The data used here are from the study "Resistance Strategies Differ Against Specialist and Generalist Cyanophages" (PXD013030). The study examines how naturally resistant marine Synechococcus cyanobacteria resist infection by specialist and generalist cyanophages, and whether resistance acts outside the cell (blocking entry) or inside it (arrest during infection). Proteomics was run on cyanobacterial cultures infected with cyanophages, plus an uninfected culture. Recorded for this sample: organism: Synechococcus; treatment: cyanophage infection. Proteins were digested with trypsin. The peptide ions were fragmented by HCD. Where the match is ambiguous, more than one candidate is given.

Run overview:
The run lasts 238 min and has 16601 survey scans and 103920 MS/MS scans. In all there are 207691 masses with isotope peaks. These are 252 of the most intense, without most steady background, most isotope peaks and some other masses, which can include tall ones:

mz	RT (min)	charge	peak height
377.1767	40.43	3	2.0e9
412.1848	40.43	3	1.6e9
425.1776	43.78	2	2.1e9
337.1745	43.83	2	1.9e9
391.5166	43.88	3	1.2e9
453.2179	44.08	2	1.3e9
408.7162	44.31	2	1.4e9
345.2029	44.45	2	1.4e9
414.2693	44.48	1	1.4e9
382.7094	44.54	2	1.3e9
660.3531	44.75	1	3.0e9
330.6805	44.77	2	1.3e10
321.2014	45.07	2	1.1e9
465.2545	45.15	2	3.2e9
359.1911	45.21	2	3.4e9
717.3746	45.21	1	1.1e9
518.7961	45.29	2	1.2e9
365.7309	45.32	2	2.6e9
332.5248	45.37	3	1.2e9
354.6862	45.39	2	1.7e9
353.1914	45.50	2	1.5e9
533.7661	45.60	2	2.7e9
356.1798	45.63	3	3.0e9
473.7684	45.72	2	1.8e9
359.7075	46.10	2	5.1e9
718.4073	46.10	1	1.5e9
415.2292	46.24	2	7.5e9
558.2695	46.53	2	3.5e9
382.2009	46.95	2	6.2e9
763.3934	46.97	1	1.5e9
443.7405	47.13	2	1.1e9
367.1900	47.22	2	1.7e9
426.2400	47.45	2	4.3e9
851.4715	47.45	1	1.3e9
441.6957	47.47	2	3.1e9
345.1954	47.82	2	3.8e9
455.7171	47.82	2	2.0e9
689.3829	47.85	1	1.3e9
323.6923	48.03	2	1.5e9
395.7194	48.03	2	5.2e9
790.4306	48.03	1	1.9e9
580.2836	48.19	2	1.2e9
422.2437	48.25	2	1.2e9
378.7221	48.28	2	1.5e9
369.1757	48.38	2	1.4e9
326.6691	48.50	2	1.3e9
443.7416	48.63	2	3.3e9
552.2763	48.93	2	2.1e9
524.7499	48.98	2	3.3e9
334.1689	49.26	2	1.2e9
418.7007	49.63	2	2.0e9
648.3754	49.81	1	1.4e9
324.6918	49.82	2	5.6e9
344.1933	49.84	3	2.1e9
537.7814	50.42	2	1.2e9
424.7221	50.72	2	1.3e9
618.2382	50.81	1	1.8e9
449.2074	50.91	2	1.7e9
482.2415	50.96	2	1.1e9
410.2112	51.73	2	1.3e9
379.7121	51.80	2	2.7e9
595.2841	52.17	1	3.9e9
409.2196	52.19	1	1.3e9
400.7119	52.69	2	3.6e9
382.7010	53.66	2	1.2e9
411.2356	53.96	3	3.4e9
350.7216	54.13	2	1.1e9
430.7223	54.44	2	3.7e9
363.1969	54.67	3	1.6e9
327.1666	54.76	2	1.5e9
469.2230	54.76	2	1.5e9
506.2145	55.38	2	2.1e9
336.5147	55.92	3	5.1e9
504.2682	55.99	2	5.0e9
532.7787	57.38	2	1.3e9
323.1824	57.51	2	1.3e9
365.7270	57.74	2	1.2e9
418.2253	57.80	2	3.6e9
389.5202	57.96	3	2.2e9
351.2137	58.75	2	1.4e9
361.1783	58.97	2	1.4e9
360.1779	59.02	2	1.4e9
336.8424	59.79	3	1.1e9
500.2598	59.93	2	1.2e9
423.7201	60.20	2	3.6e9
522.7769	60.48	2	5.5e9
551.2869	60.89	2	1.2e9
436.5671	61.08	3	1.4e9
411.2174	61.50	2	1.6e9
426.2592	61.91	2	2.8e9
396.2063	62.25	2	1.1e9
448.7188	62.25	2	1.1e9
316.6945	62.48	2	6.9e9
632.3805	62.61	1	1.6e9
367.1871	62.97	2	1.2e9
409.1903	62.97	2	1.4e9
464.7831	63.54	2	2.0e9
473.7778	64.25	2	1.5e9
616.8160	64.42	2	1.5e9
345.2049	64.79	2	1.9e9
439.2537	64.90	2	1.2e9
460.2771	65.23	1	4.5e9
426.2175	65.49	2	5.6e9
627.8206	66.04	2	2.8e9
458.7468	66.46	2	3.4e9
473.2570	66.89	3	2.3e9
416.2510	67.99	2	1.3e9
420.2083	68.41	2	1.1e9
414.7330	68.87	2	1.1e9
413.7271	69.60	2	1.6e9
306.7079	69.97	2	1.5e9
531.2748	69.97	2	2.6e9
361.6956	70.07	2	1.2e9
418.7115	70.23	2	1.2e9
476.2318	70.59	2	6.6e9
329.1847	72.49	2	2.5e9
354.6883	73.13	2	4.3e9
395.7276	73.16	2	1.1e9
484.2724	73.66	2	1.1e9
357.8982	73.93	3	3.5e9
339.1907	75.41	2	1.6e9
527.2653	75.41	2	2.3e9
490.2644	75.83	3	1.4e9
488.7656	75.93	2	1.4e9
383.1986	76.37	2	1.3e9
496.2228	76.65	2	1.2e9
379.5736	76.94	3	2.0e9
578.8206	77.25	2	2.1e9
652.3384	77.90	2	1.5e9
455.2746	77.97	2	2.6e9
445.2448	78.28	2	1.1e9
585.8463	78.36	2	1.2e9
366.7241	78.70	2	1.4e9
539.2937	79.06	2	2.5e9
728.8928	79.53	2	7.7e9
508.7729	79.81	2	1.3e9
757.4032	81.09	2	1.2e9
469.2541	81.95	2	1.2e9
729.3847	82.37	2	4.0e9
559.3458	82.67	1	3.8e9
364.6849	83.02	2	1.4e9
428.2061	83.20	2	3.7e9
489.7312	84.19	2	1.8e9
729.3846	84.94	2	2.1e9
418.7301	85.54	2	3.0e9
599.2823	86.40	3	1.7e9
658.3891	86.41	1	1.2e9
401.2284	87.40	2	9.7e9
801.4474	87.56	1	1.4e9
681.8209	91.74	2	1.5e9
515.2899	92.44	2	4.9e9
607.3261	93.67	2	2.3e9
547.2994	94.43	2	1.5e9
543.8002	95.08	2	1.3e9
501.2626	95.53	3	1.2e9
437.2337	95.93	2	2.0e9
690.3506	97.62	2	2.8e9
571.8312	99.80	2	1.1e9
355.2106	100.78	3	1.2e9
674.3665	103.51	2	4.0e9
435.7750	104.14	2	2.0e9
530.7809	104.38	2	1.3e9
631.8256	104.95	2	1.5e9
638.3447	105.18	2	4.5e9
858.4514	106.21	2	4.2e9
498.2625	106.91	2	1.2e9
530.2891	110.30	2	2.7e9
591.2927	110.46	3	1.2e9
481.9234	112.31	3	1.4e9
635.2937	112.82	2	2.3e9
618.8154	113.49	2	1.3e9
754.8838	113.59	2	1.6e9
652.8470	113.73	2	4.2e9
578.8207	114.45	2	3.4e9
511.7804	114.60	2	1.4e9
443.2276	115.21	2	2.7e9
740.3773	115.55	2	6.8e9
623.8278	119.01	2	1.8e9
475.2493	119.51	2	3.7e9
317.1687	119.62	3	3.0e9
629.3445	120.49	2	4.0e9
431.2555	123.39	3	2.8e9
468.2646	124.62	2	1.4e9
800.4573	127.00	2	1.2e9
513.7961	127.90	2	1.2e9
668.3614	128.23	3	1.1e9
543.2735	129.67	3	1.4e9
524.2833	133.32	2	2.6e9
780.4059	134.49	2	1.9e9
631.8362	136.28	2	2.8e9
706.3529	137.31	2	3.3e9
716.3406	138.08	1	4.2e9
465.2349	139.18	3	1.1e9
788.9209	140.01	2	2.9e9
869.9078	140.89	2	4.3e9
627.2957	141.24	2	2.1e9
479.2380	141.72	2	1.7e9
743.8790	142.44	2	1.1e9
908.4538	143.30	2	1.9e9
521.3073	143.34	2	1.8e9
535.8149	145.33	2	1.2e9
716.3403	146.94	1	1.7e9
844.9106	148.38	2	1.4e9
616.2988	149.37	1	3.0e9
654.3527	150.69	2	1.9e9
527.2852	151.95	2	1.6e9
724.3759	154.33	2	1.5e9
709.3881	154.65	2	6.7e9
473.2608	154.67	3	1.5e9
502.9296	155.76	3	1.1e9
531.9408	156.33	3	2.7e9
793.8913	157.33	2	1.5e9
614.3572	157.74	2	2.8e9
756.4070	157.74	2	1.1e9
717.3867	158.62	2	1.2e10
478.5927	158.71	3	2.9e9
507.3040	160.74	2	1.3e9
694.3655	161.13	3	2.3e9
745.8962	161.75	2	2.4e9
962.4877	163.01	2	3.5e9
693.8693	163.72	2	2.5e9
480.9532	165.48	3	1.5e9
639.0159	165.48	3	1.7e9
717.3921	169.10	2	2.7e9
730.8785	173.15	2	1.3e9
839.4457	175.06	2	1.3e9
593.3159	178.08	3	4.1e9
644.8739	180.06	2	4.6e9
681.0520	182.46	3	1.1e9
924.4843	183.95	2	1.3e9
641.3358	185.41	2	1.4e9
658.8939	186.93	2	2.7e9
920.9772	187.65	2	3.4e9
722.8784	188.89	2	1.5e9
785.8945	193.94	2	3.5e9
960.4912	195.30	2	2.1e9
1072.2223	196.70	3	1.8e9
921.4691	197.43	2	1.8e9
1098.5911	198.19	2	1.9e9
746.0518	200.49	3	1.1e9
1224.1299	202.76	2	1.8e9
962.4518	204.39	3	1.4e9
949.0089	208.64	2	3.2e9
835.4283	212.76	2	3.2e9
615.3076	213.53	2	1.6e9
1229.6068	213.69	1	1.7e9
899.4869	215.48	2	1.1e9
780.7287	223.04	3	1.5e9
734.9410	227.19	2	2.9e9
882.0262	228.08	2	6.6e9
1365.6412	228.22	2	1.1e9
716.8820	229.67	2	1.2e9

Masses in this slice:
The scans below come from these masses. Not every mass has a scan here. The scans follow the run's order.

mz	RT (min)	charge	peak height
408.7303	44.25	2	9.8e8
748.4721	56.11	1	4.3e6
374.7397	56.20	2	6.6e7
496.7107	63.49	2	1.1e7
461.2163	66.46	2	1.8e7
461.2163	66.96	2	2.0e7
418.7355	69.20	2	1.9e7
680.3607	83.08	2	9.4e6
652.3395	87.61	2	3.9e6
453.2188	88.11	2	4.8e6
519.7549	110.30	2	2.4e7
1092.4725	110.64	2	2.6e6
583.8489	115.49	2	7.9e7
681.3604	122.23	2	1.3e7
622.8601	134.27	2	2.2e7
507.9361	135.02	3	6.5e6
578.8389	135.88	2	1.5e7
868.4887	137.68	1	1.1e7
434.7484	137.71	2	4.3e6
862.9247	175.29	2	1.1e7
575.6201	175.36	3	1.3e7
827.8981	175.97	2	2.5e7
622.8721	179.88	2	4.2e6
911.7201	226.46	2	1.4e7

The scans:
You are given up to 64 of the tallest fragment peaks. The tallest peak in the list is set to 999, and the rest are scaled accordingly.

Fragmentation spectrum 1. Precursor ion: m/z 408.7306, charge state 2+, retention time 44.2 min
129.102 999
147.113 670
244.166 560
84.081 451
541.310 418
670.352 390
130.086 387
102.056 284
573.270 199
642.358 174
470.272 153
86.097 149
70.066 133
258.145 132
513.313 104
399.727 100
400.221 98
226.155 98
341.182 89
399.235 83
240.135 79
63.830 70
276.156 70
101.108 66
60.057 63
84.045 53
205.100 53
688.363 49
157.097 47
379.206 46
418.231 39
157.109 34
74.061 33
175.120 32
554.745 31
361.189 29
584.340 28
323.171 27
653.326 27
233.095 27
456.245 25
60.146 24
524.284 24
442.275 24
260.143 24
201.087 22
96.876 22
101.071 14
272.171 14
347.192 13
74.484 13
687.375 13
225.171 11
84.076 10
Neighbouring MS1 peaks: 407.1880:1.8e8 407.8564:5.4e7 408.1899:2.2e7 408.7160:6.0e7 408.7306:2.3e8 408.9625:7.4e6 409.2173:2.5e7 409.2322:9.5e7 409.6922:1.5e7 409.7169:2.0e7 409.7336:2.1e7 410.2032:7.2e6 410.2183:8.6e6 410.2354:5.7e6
Interpretation: RLEAAEK (95%)
Fragment assignments:
- y1, 147.113
- y2, 276.156
- y3, 347.192
- y4, 418.231
- b3, 399.235
- b4, 470.272
- b5, 541.310
- b6, 670.352
- y1-H2O, 129.102
- y1-NH3, 130.086
- y2-H2O, 258.145
- b5-NH3, 524.284
- b6-NH3, 653.326
- a4, 442.275
- a5, 513.313
- a6, 642.358
- parent-H2O++, 399.727
- parent-NH3++, 400.221
- internal EA, 201.087
- immonium E-H2O, 84.045
- immonium K-NH3, 84.081
- immonium L/I, 86.097
- immonium K, 101.108
- immonium E, 102.056

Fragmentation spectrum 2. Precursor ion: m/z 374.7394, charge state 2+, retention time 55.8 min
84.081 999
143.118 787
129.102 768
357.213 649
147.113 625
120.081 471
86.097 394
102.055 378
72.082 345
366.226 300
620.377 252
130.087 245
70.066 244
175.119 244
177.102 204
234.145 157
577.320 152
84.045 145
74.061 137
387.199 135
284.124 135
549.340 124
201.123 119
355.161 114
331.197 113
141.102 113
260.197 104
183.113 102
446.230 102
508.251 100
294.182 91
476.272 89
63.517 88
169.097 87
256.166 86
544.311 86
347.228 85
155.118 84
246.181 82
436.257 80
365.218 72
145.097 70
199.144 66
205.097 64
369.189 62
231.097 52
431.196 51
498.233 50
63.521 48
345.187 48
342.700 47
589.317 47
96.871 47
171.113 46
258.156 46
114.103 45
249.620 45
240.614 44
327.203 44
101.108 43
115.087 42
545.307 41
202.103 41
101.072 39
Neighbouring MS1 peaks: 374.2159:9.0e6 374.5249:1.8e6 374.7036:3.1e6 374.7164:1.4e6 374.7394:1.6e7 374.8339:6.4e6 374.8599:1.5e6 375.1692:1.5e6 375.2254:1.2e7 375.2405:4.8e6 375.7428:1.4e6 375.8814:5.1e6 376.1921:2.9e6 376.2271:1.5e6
Interpretation: KAIAAFK (99%)
Fragment assignments:
- y1, 147.113
- y2, 294.182
- y3, 365.218
- y4, 436.257
- y5, 549.340
- y6, 620.377
- y1-H2O, 129.102
- y1-NH3, 130.087
- b2-NH3, 183.113
- a1, 101.108
- parent-NH3++, 366.226
- internal AIA, 256.166
- internal AIAA, 327.203
- immonium K-NH3, 84.081
- immonium L/I, 86.097
- immonium F, 120.081

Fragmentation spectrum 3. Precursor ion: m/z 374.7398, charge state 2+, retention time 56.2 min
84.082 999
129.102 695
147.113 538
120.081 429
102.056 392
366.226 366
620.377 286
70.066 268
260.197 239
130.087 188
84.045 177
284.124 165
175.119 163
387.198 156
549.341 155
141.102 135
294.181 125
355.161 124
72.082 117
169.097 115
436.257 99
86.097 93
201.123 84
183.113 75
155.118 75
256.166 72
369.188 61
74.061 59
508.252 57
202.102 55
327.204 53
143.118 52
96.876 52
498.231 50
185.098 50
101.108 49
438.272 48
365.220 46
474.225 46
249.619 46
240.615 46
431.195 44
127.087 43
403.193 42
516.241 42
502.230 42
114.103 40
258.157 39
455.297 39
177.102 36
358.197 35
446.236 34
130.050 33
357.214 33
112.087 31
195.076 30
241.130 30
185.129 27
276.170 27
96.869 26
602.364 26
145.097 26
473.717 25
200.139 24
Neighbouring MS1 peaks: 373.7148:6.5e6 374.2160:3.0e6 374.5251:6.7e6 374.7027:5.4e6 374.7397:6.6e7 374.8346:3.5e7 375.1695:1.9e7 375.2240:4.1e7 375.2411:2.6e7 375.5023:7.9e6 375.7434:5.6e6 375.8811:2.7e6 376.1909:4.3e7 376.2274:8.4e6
Same precursor as scan 2 and at about the same time. Recurring here: that scan's y1, y2, y3, y4, y5 and y6.
Interpretation: KAIAAFK (99%)
Fragment assignments:
- y1, 147.113
- y2, 294.181
- y3, 365.220
- y4, 436.257
- y5, 549.341
- y6, 620.377
- b2, 200.139
- b5, 455.297
- b6, 602.364
- y1-H2O, 129.102
- y1-NH3, 130.087
- y2-H2O, 276.170
- b2-NH3, 183.113
- b5-NH3, 438.272
- a1, 101.108
- parent-NH3++, 366.226
- internal AIA, 256.166
- internal AIAA, 327.204
- immonium K-NH3, 84.082
- immonium L/I, 86.097
- immonium F, 120.081

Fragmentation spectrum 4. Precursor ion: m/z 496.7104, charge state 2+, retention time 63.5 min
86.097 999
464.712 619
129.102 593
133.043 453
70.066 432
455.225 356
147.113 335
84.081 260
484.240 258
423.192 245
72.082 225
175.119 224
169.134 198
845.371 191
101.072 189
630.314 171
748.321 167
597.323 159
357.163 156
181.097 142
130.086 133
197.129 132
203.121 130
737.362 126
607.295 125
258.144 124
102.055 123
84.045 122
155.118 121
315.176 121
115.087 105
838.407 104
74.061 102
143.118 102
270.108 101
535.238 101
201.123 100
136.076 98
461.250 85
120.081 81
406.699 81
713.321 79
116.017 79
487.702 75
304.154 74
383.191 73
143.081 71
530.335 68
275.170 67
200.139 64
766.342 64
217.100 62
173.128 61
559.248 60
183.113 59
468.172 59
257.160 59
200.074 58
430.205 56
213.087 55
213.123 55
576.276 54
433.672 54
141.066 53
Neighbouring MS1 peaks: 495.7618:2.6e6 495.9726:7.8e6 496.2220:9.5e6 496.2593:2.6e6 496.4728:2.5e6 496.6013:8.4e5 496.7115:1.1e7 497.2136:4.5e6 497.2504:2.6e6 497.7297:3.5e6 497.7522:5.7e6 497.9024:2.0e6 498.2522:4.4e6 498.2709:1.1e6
Interpretation: M(ox)PGDDWQK (99%)
Fragment assignments:
- y1, 147.113
- y2, 275.170
- y3, 461.250
- y4, 576.276
- y6, 748.321
- y7, 845.371
- y7++, 423.192
- y1-H2O, 129.102
- y1-NH3, 130.086
- y2-H2O, 257.160
- y2-NH3, 258.144
- y4-NH3, 559.248
- b2-CH4SO, 181.097
- b5-CH4SO, 468.172
- a2, 217.100
- parent-CH4SO++, 464.712
- parent-H2O++, 487.702
- internal PGD, 270.108
- immonium P, 70.066
- immonium Q-NH3, 84.045
- immonium K-NH3, 84.081
- immonium Q, 101.072

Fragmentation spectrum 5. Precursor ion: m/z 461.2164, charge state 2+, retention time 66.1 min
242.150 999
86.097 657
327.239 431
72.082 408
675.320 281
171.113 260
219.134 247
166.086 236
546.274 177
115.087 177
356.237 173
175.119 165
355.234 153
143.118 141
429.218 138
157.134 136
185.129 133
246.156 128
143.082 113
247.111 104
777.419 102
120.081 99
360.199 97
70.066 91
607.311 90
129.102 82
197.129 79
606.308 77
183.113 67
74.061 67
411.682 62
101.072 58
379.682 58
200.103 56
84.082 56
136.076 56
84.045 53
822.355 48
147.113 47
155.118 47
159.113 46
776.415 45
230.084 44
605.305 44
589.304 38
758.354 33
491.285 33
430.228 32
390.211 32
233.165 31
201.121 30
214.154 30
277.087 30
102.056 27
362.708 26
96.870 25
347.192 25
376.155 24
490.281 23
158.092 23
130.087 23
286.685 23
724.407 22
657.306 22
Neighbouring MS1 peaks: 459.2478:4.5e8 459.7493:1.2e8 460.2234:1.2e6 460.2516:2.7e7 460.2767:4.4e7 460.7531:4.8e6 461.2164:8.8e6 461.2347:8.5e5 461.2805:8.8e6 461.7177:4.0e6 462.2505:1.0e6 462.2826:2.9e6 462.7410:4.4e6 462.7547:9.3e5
Interpretation: VM(ox)EWGQR (99%)
Fragment assignments:
- y1, 175.119
- y3, 360.199
- y4, 546.274
- y5, 675.320
- y6, 822.355
- y6++, 411.682
- b2, 247.111
- b3, 376.155
- y1-NH3, 158.092
- y5-H2O, 657.306
- y6-CH4SO, 758.354
- y6-CH4SO++, 379.682
- b2-CH4SO, 183.113
- parent-CH4SO++, 429.218
- immonium V, 72.082
- immonium E-H2O, 84.045
- immonium Q, 101.072
- immonium E, 102.056

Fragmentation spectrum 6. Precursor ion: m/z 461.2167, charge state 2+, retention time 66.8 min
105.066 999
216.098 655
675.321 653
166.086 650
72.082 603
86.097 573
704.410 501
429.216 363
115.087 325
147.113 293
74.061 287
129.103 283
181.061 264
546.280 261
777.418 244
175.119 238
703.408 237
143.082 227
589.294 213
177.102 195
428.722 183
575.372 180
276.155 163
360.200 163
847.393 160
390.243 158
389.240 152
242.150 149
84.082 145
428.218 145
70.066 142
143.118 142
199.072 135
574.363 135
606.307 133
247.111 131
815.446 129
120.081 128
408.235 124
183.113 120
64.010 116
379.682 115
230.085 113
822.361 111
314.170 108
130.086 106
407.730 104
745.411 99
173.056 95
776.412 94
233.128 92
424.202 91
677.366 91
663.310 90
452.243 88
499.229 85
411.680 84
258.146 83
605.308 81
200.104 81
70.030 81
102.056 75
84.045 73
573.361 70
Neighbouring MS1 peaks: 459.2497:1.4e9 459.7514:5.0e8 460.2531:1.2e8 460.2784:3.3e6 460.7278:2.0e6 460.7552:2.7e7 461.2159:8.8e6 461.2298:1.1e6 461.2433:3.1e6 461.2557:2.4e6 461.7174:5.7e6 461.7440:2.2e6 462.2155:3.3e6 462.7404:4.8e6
Same precursor as scan 5. Shared peaks include scan 5's b2, y1, y3, y4, y5, y6 and y6++.
Interpretation: VM(ox)EWGQR (99%)
Fragment assignments:
- y1, 175.119
- y3, 360.200
- y4, 546.280
- y5, 675.321
- y6, 822.361
- y6++, 411.680
- b2, 247.111
- y6-CH4SO++, 379.682
- b2-CH4SO, 183.113
- parent-CH4SO++, 429.216
- immonium V, 72.082
- immonium E-H2O, 84.045
- immonium E, 102.056

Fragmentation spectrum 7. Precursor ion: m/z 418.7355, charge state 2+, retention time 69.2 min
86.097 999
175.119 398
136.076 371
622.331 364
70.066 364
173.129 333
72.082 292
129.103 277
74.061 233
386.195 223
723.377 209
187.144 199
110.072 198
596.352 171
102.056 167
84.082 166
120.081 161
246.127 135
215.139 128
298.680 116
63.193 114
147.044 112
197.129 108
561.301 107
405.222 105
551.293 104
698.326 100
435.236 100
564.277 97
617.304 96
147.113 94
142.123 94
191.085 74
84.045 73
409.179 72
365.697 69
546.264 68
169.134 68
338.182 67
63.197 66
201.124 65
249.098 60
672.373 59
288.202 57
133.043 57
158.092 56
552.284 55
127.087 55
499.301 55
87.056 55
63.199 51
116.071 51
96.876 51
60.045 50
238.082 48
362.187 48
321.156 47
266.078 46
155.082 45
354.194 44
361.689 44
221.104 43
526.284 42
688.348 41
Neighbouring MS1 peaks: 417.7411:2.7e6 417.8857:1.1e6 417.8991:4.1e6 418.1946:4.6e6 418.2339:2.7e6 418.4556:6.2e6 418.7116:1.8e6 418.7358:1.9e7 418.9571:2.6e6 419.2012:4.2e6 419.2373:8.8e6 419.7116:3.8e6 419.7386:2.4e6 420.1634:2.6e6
Interpretation: LTANVYR (98%)
Fragment assignments:
- y1, 175.119
- y2, 338.182
- y4, 551.293
- y5, 622.331
- y6, 723.377
- b2, 215.139
- y1-NH3, 158.092
- y2-NH3, 321.156
- b2-H2O, 197.129
- a2, 187.144
- immonium V, 72.082
- immonium T, 74.061
- immonium L/I, 86.097
- immonium N, 87.056
- immonium Y, 136.076

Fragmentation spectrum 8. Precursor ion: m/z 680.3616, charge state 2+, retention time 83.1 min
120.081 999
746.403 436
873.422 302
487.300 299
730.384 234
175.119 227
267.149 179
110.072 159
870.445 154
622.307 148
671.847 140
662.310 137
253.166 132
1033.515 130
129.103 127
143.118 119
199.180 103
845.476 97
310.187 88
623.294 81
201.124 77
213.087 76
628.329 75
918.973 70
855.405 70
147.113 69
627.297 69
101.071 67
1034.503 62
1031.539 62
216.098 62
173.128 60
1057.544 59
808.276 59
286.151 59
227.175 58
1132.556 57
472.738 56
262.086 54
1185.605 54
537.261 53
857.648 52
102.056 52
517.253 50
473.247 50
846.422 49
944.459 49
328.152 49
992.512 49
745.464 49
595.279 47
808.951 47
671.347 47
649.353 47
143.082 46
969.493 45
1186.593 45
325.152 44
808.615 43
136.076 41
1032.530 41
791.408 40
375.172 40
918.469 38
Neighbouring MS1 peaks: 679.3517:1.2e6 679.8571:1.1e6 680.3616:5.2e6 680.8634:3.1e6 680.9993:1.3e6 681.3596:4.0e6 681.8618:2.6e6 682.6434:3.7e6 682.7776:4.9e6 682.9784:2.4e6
Interpretation: (cam)-LRYPGNDAIQR (55%)
Fragment assignments:
- y1, 175.119
- y4, 487.300
- y8, 870.445
- y9, 1033.515
- y9++, 517.253
- b7, 873.422
- b8, 944.459
- b8++, 472.738
- b9, 1057.544
- b10, 1185.605
- y2-NH3, 286.151
- b2-NH3, 310.187
- b3-NH3, 473.247
- b7-H2O, 855.405
- a1, 143.118
- parent-NH3++, 671.847
- immonium Q, 101.071
- immonium Y, 136.076

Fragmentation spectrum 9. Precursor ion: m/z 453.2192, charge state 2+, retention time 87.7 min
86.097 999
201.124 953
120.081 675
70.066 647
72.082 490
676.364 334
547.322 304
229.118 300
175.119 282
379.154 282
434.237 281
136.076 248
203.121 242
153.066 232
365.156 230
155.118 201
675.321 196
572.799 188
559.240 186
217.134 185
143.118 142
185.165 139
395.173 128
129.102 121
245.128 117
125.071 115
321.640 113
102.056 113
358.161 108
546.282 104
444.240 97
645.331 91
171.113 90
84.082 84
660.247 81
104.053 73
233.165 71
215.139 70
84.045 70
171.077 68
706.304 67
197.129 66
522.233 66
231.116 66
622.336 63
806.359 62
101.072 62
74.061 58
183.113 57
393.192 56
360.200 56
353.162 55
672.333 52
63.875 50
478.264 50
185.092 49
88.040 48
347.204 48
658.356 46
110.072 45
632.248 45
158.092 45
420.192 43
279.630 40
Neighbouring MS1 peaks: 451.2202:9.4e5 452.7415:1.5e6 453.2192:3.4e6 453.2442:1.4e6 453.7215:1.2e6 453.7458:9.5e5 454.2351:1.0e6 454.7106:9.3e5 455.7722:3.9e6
Against scan 5, the neutral mass is about 15.99 Da lighter. Shared peaks include scan 5's y1, y3, y4 and y5. Shifted by that mass: scan 5's b2 to 231.116, y6 to 806.359.
Interpretation: VMEWGQR (98%)
Fragment assignments:
- y1, 175.119
- y3, 360.200
- y4, 546.282
- y5, 675.321
- y6, 806.359
- b2, 231.116
- y1-NH3, 158.092
- y6-NH3++, 395.173
- a2, 203.121
- immonium V, 72.082
- immonium E-H2O, 84.045
- immonium Q, 101.072
- immonium E, 102.056
- immonium M, 104.053

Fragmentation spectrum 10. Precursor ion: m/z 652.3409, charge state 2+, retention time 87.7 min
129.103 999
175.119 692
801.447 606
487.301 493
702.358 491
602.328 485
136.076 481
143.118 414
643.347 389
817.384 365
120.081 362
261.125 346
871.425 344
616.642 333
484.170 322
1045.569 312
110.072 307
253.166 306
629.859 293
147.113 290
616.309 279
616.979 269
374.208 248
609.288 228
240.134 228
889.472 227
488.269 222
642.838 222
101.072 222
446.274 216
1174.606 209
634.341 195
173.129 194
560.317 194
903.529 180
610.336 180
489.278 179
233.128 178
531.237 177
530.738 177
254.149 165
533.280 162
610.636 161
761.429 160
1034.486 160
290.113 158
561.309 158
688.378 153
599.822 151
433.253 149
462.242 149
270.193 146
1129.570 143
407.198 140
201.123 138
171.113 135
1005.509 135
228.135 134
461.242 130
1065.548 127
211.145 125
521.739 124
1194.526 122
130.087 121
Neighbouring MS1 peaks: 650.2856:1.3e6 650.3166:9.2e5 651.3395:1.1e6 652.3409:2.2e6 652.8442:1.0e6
Interpretation: LRYPGN(deam)DAIQR (98%)
Fragment assignments:
- y1, 175.119
- y4, 487.301
- y5, 602.328
- y8, 871.425
- y9, 1034.486
- b2, 270.193
- b3, 433.253
- b6, 702.358
- b7, 817.384
- b10, 1129.570
- b2-NH3, 253.166
- immonium Q, 101.072
- immonium Y, 136.076

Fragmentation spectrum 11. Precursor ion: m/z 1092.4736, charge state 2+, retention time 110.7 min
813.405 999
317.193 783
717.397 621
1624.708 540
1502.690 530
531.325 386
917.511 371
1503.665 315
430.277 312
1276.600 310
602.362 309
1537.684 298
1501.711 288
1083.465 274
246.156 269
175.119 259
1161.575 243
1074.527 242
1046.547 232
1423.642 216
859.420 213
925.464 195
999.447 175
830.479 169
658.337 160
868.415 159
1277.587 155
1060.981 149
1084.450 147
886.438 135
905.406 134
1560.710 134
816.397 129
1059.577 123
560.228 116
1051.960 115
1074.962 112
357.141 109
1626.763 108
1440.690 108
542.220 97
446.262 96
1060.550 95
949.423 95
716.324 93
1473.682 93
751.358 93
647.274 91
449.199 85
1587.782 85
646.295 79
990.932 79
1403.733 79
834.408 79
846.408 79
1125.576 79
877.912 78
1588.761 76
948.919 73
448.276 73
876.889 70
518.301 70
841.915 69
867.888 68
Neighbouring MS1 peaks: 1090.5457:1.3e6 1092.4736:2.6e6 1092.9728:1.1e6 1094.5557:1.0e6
Interpretation: GETSGQSNM(ox)DDESIDATIAAR (99%)
Fragment assignments:
- y1, 175.119
- y2, 246.156
- y3, 317.193
- y4, 430.277
- y5, 531.325
- y6, 602.362
- y7, 717.397
- y8, 830.479
- y9, 917.511
- y10, 1046.547
- y11, 1161.575
- y12, 1276.600
- y13, 1423.642
- y14, 1537.684
- y15, 1624.708
- y16++, 876.889
- y17++, 905.406
- y18++, 948.919
- y19++, 999.447
- b6, 560.228
- y14-CH4SO, 1473.682
- y15-CH4SO, 1560.710
- y16-H2O++, 867.888
- y19-NH3++, 990.932
- b4-H2O, 357.141
- b6-H2O, 542.220
- parent-H2O++, 1083.465
- y18++ M+1, 949.423

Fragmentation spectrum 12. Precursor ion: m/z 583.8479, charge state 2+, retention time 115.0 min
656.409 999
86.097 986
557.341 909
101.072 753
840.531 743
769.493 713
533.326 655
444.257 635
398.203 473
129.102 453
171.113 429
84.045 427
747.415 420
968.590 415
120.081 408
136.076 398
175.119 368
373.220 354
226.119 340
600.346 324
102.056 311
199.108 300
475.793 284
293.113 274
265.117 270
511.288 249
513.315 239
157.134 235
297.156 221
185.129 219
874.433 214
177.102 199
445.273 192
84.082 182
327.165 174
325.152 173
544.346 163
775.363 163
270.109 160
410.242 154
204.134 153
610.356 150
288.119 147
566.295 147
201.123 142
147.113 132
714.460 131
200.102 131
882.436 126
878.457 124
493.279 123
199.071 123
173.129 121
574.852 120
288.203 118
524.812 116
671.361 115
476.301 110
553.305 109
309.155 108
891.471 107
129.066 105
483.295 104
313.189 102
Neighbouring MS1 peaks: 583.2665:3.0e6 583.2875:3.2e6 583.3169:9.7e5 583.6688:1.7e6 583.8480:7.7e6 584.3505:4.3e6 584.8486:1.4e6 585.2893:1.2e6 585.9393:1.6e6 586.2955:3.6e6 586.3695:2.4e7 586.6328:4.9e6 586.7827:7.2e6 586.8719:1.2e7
Interpretation: TPQALVLAPTR (99%)
Fragment assignments:
- y1, 175.119
- y3, 373.220
- y4, 444.257
- y5, 557.341
- y6, 656.409
- y7, 769.493
- y8, 840.531
- y9, 968.590
- y10++, 533.326
- b2, 199.108
- b3, 327.165
- b4, 398.203
- b5, 511.288
- b6, 610.356
- y9-H2O++, 475.793
- y10-NH3++, 524.812
- b3-H2O, 309.155
- b5-H2O, 493.279
- a2, 171.113
- a5, 483.295
- internal AL-CO, 157.134
- internal AL, 185.129
- internal QA, 200.102
- internal PQ, 226.119
- internal PQA, 297.156
- internal QAL, 313.189
- internal PQAL, 410.242
- immonium Q-NH3, 84.045
- immonium L/I, 86.097
- immonium Q, 101.072

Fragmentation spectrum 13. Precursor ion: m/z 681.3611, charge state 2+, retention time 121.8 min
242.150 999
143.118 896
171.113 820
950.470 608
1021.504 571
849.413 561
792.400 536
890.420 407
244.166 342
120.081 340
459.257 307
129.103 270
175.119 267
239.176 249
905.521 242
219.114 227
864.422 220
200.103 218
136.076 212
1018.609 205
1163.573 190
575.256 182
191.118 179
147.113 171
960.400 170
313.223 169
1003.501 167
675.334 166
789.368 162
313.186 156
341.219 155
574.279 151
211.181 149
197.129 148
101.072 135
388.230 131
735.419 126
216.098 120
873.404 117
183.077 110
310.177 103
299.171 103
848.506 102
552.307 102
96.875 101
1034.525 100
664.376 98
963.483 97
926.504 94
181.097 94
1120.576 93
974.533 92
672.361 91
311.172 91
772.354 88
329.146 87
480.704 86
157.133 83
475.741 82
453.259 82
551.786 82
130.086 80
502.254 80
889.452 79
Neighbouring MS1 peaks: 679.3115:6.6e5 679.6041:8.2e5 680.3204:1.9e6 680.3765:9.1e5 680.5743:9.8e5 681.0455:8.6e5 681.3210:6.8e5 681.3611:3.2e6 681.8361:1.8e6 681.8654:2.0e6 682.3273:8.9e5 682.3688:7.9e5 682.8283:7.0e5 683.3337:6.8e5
Interpretation: GLAVATGPGGFTGTR (99%)
Fragment assignments:
- y1, 175.119
- y8, 792.400
- y10, 950.470
- y10++, 475.741
- y11, 1021.504
- y12, 1120.576
- b2, 171.113
- b3, 242.150
- b4, 341.219
- y11-H2O, 1003.501
- y11-H2O++, 502.254
- y12-H2O++, 551.786
- a2, 143.118
- a4, 313.223
- parent-H2O++, 672.361
- immonium F, 120.081

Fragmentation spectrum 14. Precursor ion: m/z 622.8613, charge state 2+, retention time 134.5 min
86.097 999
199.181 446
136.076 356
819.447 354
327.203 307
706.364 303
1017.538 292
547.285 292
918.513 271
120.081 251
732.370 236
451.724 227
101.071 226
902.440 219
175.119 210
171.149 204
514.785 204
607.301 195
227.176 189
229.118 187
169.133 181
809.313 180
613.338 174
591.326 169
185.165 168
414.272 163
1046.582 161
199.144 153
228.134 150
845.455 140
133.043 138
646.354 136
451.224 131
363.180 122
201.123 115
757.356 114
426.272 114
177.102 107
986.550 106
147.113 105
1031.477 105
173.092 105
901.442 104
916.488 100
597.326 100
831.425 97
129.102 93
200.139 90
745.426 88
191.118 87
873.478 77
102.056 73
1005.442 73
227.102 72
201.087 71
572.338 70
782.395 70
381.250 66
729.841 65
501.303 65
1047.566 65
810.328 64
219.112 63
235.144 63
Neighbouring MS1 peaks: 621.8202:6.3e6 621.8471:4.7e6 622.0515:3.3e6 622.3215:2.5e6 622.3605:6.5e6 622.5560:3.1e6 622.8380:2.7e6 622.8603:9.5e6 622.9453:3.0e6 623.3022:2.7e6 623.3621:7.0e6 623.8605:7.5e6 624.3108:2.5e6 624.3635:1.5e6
Interpretation: VVQVIVNGFNR (99%)
Fragment assignments:
- y1, 175.119
- y5, 607.301
- y6, 706.364
- y7, 819.447
- y8, 918.513
- y9, 1046.582
- b2, 199.144
- b3, 327.203
- b4, 426.272
- a2, 171.149
- immonium L/I, 86.097
- immonium Q, 101.071
- immonium F, 120.081
Apparently also in the isolation window: LITALC(cam)ASPGLK/2 at m/z 622.36, with y1 147.113, b2 227.176, y4 414.272, y5 501.303, y6 572.338, y7 732.370, y8 845.455, y9 916.488, y10 1017.538

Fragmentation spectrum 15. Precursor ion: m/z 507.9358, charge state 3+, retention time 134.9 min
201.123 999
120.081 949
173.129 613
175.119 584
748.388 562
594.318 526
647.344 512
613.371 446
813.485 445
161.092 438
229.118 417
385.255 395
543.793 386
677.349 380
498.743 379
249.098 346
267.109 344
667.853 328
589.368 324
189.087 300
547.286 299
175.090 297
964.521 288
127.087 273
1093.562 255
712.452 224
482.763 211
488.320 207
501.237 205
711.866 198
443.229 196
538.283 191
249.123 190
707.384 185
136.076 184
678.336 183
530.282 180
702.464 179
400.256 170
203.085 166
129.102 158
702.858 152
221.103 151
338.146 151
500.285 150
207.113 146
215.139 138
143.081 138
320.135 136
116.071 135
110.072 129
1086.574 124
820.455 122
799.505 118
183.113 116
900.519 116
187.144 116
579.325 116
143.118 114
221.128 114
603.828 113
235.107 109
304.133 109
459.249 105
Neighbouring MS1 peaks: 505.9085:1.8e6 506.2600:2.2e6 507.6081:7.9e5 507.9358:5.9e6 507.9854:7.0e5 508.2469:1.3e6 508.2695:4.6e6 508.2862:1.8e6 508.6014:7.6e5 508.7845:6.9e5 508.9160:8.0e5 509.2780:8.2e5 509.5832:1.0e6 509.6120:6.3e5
Interpretation: VESLEGSLQEFKR (99%)
Fragment assignments:
- y1, 175.119
- y4, 579.325
- y5, 707.384
- y8, 964.521
- y8++, 482.763
- y9, 1093.562
- y9++, 547.286
- y10++, 603.828
- y11++, 647.344
- y12++, 711.866
- b2, 229.118
- y9-H2O++, 538.283
- y12-H2O++, 702.858
- a2, 201.123
- immonium F, 120.081

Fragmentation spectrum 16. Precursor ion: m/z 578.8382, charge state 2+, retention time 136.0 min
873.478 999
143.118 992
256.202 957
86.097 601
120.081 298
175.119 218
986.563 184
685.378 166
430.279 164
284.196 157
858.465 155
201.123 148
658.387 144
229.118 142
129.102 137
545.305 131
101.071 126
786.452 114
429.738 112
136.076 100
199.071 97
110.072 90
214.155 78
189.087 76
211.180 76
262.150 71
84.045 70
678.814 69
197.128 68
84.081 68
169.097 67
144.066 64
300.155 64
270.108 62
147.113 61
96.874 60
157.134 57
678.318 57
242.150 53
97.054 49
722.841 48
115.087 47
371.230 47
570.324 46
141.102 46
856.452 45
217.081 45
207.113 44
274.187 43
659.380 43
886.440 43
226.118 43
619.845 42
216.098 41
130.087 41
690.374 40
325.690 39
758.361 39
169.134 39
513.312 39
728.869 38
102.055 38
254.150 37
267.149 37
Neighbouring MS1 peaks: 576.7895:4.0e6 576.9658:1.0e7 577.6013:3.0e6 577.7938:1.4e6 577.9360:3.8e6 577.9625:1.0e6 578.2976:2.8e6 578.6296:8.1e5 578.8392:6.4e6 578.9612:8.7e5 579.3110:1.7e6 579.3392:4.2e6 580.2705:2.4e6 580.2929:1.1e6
Interpretation: (cam)-LLSQIDGVVR (80%)
Fragment assignments:
- y1, 175.119
- y2, 274.187
- y4, 430.279
- y5, 545.305
- y6, 658.387
- y7, 786.452
- y8, 873.478
- y9, 986.563
- b2, 284.196
- b3, 371.230
- y8-NH3, 856.452
- a1, 143.118
- a2, 256.202
- parent-NH3++, 570.324
- internal LS, 201.123
- internal QI-CO, 214.155
- internal SQ, 216.098
- internal ID, 229.118
- internal QI, 242.150
- immonium Q-NH3, 84.045
- immonium L/I, 86.097
- immonium Q, 101.071

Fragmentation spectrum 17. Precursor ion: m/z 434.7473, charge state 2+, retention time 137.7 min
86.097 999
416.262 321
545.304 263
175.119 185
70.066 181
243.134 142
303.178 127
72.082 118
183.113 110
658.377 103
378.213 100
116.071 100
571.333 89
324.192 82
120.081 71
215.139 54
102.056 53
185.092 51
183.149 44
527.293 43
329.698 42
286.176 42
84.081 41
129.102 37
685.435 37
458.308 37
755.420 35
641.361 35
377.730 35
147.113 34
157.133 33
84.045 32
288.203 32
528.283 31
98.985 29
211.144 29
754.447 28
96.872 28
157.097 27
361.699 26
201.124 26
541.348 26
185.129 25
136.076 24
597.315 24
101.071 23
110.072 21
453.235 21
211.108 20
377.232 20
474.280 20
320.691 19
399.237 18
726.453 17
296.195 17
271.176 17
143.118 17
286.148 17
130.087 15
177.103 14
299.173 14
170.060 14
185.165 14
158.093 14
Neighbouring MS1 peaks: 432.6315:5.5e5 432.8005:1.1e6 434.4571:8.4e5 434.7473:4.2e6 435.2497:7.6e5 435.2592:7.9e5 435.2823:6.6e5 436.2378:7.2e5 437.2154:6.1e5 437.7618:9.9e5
Interpretation: (pyro)-QVLELQR (99%)
Fragment assignments:
- y1, 175.119
- y2, 303.178
- y3, 416.262
- y4, 545.304
- y5++, 329.698
- b2, 211.108
- b3, 324.192
- b4, 453.235
- y1-NH3, 158.093
- y2-NH3, 286.148
- y3-NH3, 399.237
- y4-H2O, 527.293
- y4-NH3, 528.283
- y5-NH3, 641.361
- y5-H2O++, 320.691
- a1, 84.045
- a2, 183.113
- a3, 296.195
- internal LE-CO, 215.139
- internal LE, 243.134
- immonium V, 72.082
- immonium L/I, 86.097
- immonium Q, 101.071
- immonium E, 102.056

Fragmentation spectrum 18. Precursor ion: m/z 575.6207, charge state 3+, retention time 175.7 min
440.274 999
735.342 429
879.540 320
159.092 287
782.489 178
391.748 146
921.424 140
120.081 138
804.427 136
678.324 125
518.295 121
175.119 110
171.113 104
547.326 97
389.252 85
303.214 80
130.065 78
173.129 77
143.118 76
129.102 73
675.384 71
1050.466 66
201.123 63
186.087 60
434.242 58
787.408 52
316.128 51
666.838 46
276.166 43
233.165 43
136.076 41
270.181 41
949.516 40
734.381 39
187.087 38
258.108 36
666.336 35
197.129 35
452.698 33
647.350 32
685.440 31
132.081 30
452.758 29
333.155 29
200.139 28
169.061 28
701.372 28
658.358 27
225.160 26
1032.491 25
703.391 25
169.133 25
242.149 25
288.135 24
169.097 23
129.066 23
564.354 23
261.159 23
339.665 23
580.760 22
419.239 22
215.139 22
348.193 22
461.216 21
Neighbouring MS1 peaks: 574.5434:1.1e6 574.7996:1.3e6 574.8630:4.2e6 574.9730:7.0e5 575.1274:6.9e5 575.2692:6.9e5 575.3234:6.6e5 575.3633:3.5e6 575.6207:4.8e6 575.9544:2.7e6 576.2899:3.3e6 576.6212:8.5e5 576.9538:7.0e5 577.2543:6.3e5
Interpretation: KASFLQEWGC(cam)ELTR (99%)
Fragment assignments:
- y1, 175.119
- y2, 276.166
- y3, 389.252
- y4, 518.295
- y5, 678.324
- y5++, 339.665
- y6, 735.342
- y7, 921.424
- y7++, 461.216
- y8, 1050.466
- b2, 200.139
- b4, 434.242
- b5, 547.326
- b6, 675.384
- b7, 804.427
- y7-NH3++, 452.698
- y9-H2O++, 580.760
- b6-NH3, 658.358
- b7-NH3, 787.408
- internal SFL, 348.193
- immonium F, 120.081
- immonium W, 159.092

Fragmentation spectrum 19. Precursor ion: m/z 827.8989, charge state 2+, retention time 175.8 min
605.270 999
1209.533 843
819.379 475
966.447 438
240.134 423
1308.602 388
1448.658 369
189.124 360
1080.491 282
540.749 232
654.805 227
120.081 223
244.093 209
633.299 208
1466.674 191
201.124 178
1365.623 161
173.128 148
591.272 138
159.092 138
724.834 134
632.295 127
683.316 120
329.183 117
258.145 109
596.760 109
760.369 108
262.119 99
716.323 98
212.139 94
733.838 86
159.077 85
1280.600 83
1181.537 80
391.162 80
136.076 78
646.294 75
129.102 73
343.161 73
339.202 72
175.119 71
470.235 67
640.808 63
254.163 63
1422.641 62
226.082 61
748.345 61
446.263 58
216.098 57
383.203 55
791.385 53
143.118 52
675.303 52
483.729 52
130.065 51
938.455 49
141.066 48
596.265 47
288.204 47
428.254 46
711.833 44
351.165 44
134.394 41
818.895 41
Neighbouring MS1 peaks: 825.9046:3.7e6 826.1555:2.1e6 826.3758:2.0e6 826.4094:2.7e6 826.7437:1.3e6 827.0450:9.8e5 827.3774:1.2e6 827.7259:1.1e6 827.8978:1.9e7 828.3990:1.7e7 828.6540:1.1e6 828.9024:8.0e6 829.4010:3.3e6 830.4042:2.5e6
Interpretation: RPESYWFNEVGTVA (99%)
Fragment assignments:
- y2, 189.124
- y5, 446.263
- b2, 254.163
- b3, 383.203
- b4, 470.235
- b5, 633.299
- b6, 819.379
- b7, 966.447
- b7++, 483.729
- b8, 1080.491
- b8++, 540.749
- b9, 1209.533
- b9++, 605.270
- b10, 1308.602
- b10++, 654.805
- b11, 1365.623
- b11++, 683.316
- b12, 1466.674
- b12++, 733.838
- y4-H2O, 329.183
- y5-H2O, 428.254
- b9-H2O++, 596.265
- b9-NH3++, 596.760
- b10-NH3++, 646.294
- b12-H2O, 1448.658
- b12-H2O++, 724.834
- a6, 791.385
- a7, 938.455
- a9, 1181.537
- a10, 1280.600
- parent-H2O++, 818.895
- internal GT-H2O, 141.066
- internal GT, 159.077
- internal TV-CO, 173.128
- internal TV, 201.124
- internal NE-CO, 216.098
- internal NE-H2O, 226.082
- internal VGT-H2O, 240.134
- internal NE, 244.093
- internal VGT, 258.145
- internal FN, 262.119
- internal NEV, 343.161
- internal FNE, 391.162
- immonium F, 120.081
- immonium Y, 136.076
- immonium W, 159.092

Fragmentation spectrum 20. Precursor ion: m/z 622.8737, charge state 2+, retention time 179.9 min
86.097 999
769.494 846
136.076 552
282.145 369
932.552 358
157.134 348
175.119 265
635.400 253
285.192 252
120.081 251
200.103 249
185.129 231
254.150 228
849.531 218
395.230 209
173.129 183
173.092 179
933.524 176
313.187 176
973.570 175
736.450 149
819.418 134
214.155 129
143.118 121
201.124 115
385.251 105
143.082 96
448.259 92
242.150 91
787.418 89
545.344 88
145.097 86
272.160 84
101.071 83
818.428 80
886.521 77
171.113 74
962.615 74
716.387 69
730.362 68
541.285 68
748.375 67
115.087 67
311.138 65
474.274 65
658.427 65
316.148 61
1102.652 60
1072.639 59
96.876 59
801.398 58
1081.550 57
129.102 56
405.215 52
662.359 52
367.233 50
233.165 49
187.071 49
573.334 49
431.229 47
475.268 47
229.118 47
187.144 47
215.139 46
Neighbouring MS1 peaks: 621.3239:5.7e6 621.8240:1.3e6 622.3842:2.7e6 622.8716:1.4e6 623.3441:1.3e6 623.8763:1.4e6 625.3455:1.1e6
Interpretation: AAGLYPSLLLAR (90%)
Fragment assignments:
- y1, 175.119
- y7, 769.494
- y7++, 385.251
- y8, 932.552
- b2, 143.082
- b3, 200.103
- b4, 313.187
- a2, 115.087
- a4, 285.192
- internal AGL, 242.150
- internal AGLY, 405.215
- internal GLYP, 431.229
- immonium L/I, 86.097
- immonium Y, 136.076
Apparently also in the isolation window: TAVSDLILVASR/2 at m/z 622.87, with b2 173.092, b3 272.160, y5 545.344, y6 658.427, y9 973.570, y10 1072.639

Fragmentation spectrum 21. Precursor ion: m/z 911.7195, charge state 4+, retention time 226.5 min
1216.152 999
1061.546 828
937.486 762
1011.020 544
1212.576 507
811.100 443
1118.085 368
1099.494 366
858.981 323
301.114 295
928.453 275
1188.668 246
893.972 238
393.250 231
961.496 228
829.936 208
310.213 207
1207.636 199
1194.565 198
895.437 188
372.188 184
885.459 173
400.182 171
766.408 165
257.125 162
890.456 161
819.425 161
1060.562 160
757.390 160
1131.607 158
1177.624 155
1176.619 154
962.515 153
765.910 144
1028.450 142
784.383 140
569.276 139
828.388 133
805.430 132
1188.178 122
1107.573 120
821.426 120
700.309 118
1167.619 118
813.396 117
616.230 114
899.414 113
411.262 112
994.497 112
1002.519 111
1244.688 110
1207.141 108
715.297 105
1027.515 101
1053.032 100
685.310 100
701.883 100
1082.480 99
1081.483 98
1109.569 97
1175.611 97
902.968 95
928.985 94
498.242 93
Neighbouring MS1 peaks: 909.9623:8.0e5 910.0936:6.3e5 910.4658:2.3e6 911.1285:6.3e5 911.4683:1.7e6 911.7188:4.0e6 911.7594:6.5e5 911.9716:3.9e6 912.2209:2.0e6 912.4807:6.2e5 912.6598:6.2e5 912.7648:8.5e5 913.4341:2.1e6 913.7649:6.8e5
Interpretation: DQGVN(deam)GLVDEALPVLTFSQQQSALAVAAHLAHADR via the M+1 peak (90%)
Fragment assignments:
- y4, 498.242
- y5, 569.276
- y7, 819.425
- y8, 890.456
- y9, 961.496
- y10, 1060.562
- y11, 1131.607
- y12, 1244.688
- y14++, 701.883
- y15++, 765.910
- y16++, 829.936
- y17++, 893.972
- y18++, 937.486
- y19++, 1011.020
- y20++, 1061.546
- y21++, 1118.085
- y22++, 1167.619
- y23++, 1216.152
- y23+++, 811.100
- y34+++, 1176.619
- b3, 301.114
- b4, 400.182
- b7, 685.310
- b8, 784.383
- b9, 899.414
- b10, 1028.450
- b11, 1099.494
- b12, 1212.576
- y15-NH3++, 757.390
- y16-NH3++, 821.426
- y17-NH3++, 885.459
- y18-NH3++, 928.985
- y19-NH3++, 1002.519
- y20-NH3++, 1053.032
- y21-NH3++, 1109.569
- y23-H2O++, 1207.141
- y23-NH3++, 1207.636
- b11-H2O, 1081.483
- b11-NH3, 1082.480
- b12-H2O, 1194.565
- a4, 372.188
- internal QQ, 257.125
- internal LPV, 310.213
- internal PVLT, 411.262
- y15++ M+1, 766.408

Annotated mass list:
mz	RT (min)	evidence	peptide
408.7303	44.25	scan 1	RLEAAEK
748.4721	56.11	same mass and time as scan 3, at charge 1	KAIAAFK
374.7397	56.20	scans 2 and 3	KAIAAFK
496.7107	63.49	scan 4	M(ox)PGDDWQK
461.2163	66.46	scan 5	VM(ox)EWGQR
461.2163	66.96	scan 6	VM(ox)EWGQR
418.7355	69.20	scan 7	LTANVYR
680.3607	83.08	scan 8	(cam)-LRYPGNDAIQR (uncertain)
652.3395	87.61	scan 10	LRYPGN(deam)DAIQR
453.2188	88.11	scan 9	VMEWGQR
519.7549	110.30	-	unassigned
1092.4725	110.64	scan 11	GETSGQSNM(ox)DDESIDATIAAR
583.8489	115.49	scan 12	TPQALVLAPTR
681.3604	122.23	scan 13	GLAVATGPGGFTGTR
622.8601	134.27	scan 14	VVQVIVNGFNR
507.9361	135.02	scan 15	VESLEGSLQEFKR
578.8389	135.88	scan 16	(cam)-LLSQIDGVVR (uncertain)
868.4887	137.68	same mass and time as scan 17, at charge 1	(pyro)-QVLELQR
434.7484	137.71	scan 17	(pyro)-QVLELQR
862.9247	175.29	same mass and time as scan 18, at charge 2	KASFLQEWGC(cam)ELTR
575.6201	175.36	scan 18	KASFLQEWGC(cam)ELTR
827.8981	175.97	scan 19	RPESYWFNEVGTVA
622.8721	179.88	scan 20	AAGLYPSLLLAR
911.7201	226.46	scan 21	DQGVN(deam)GLVDEALPVLTFSQQQSALAVAAHLAHADR via the M+1 peak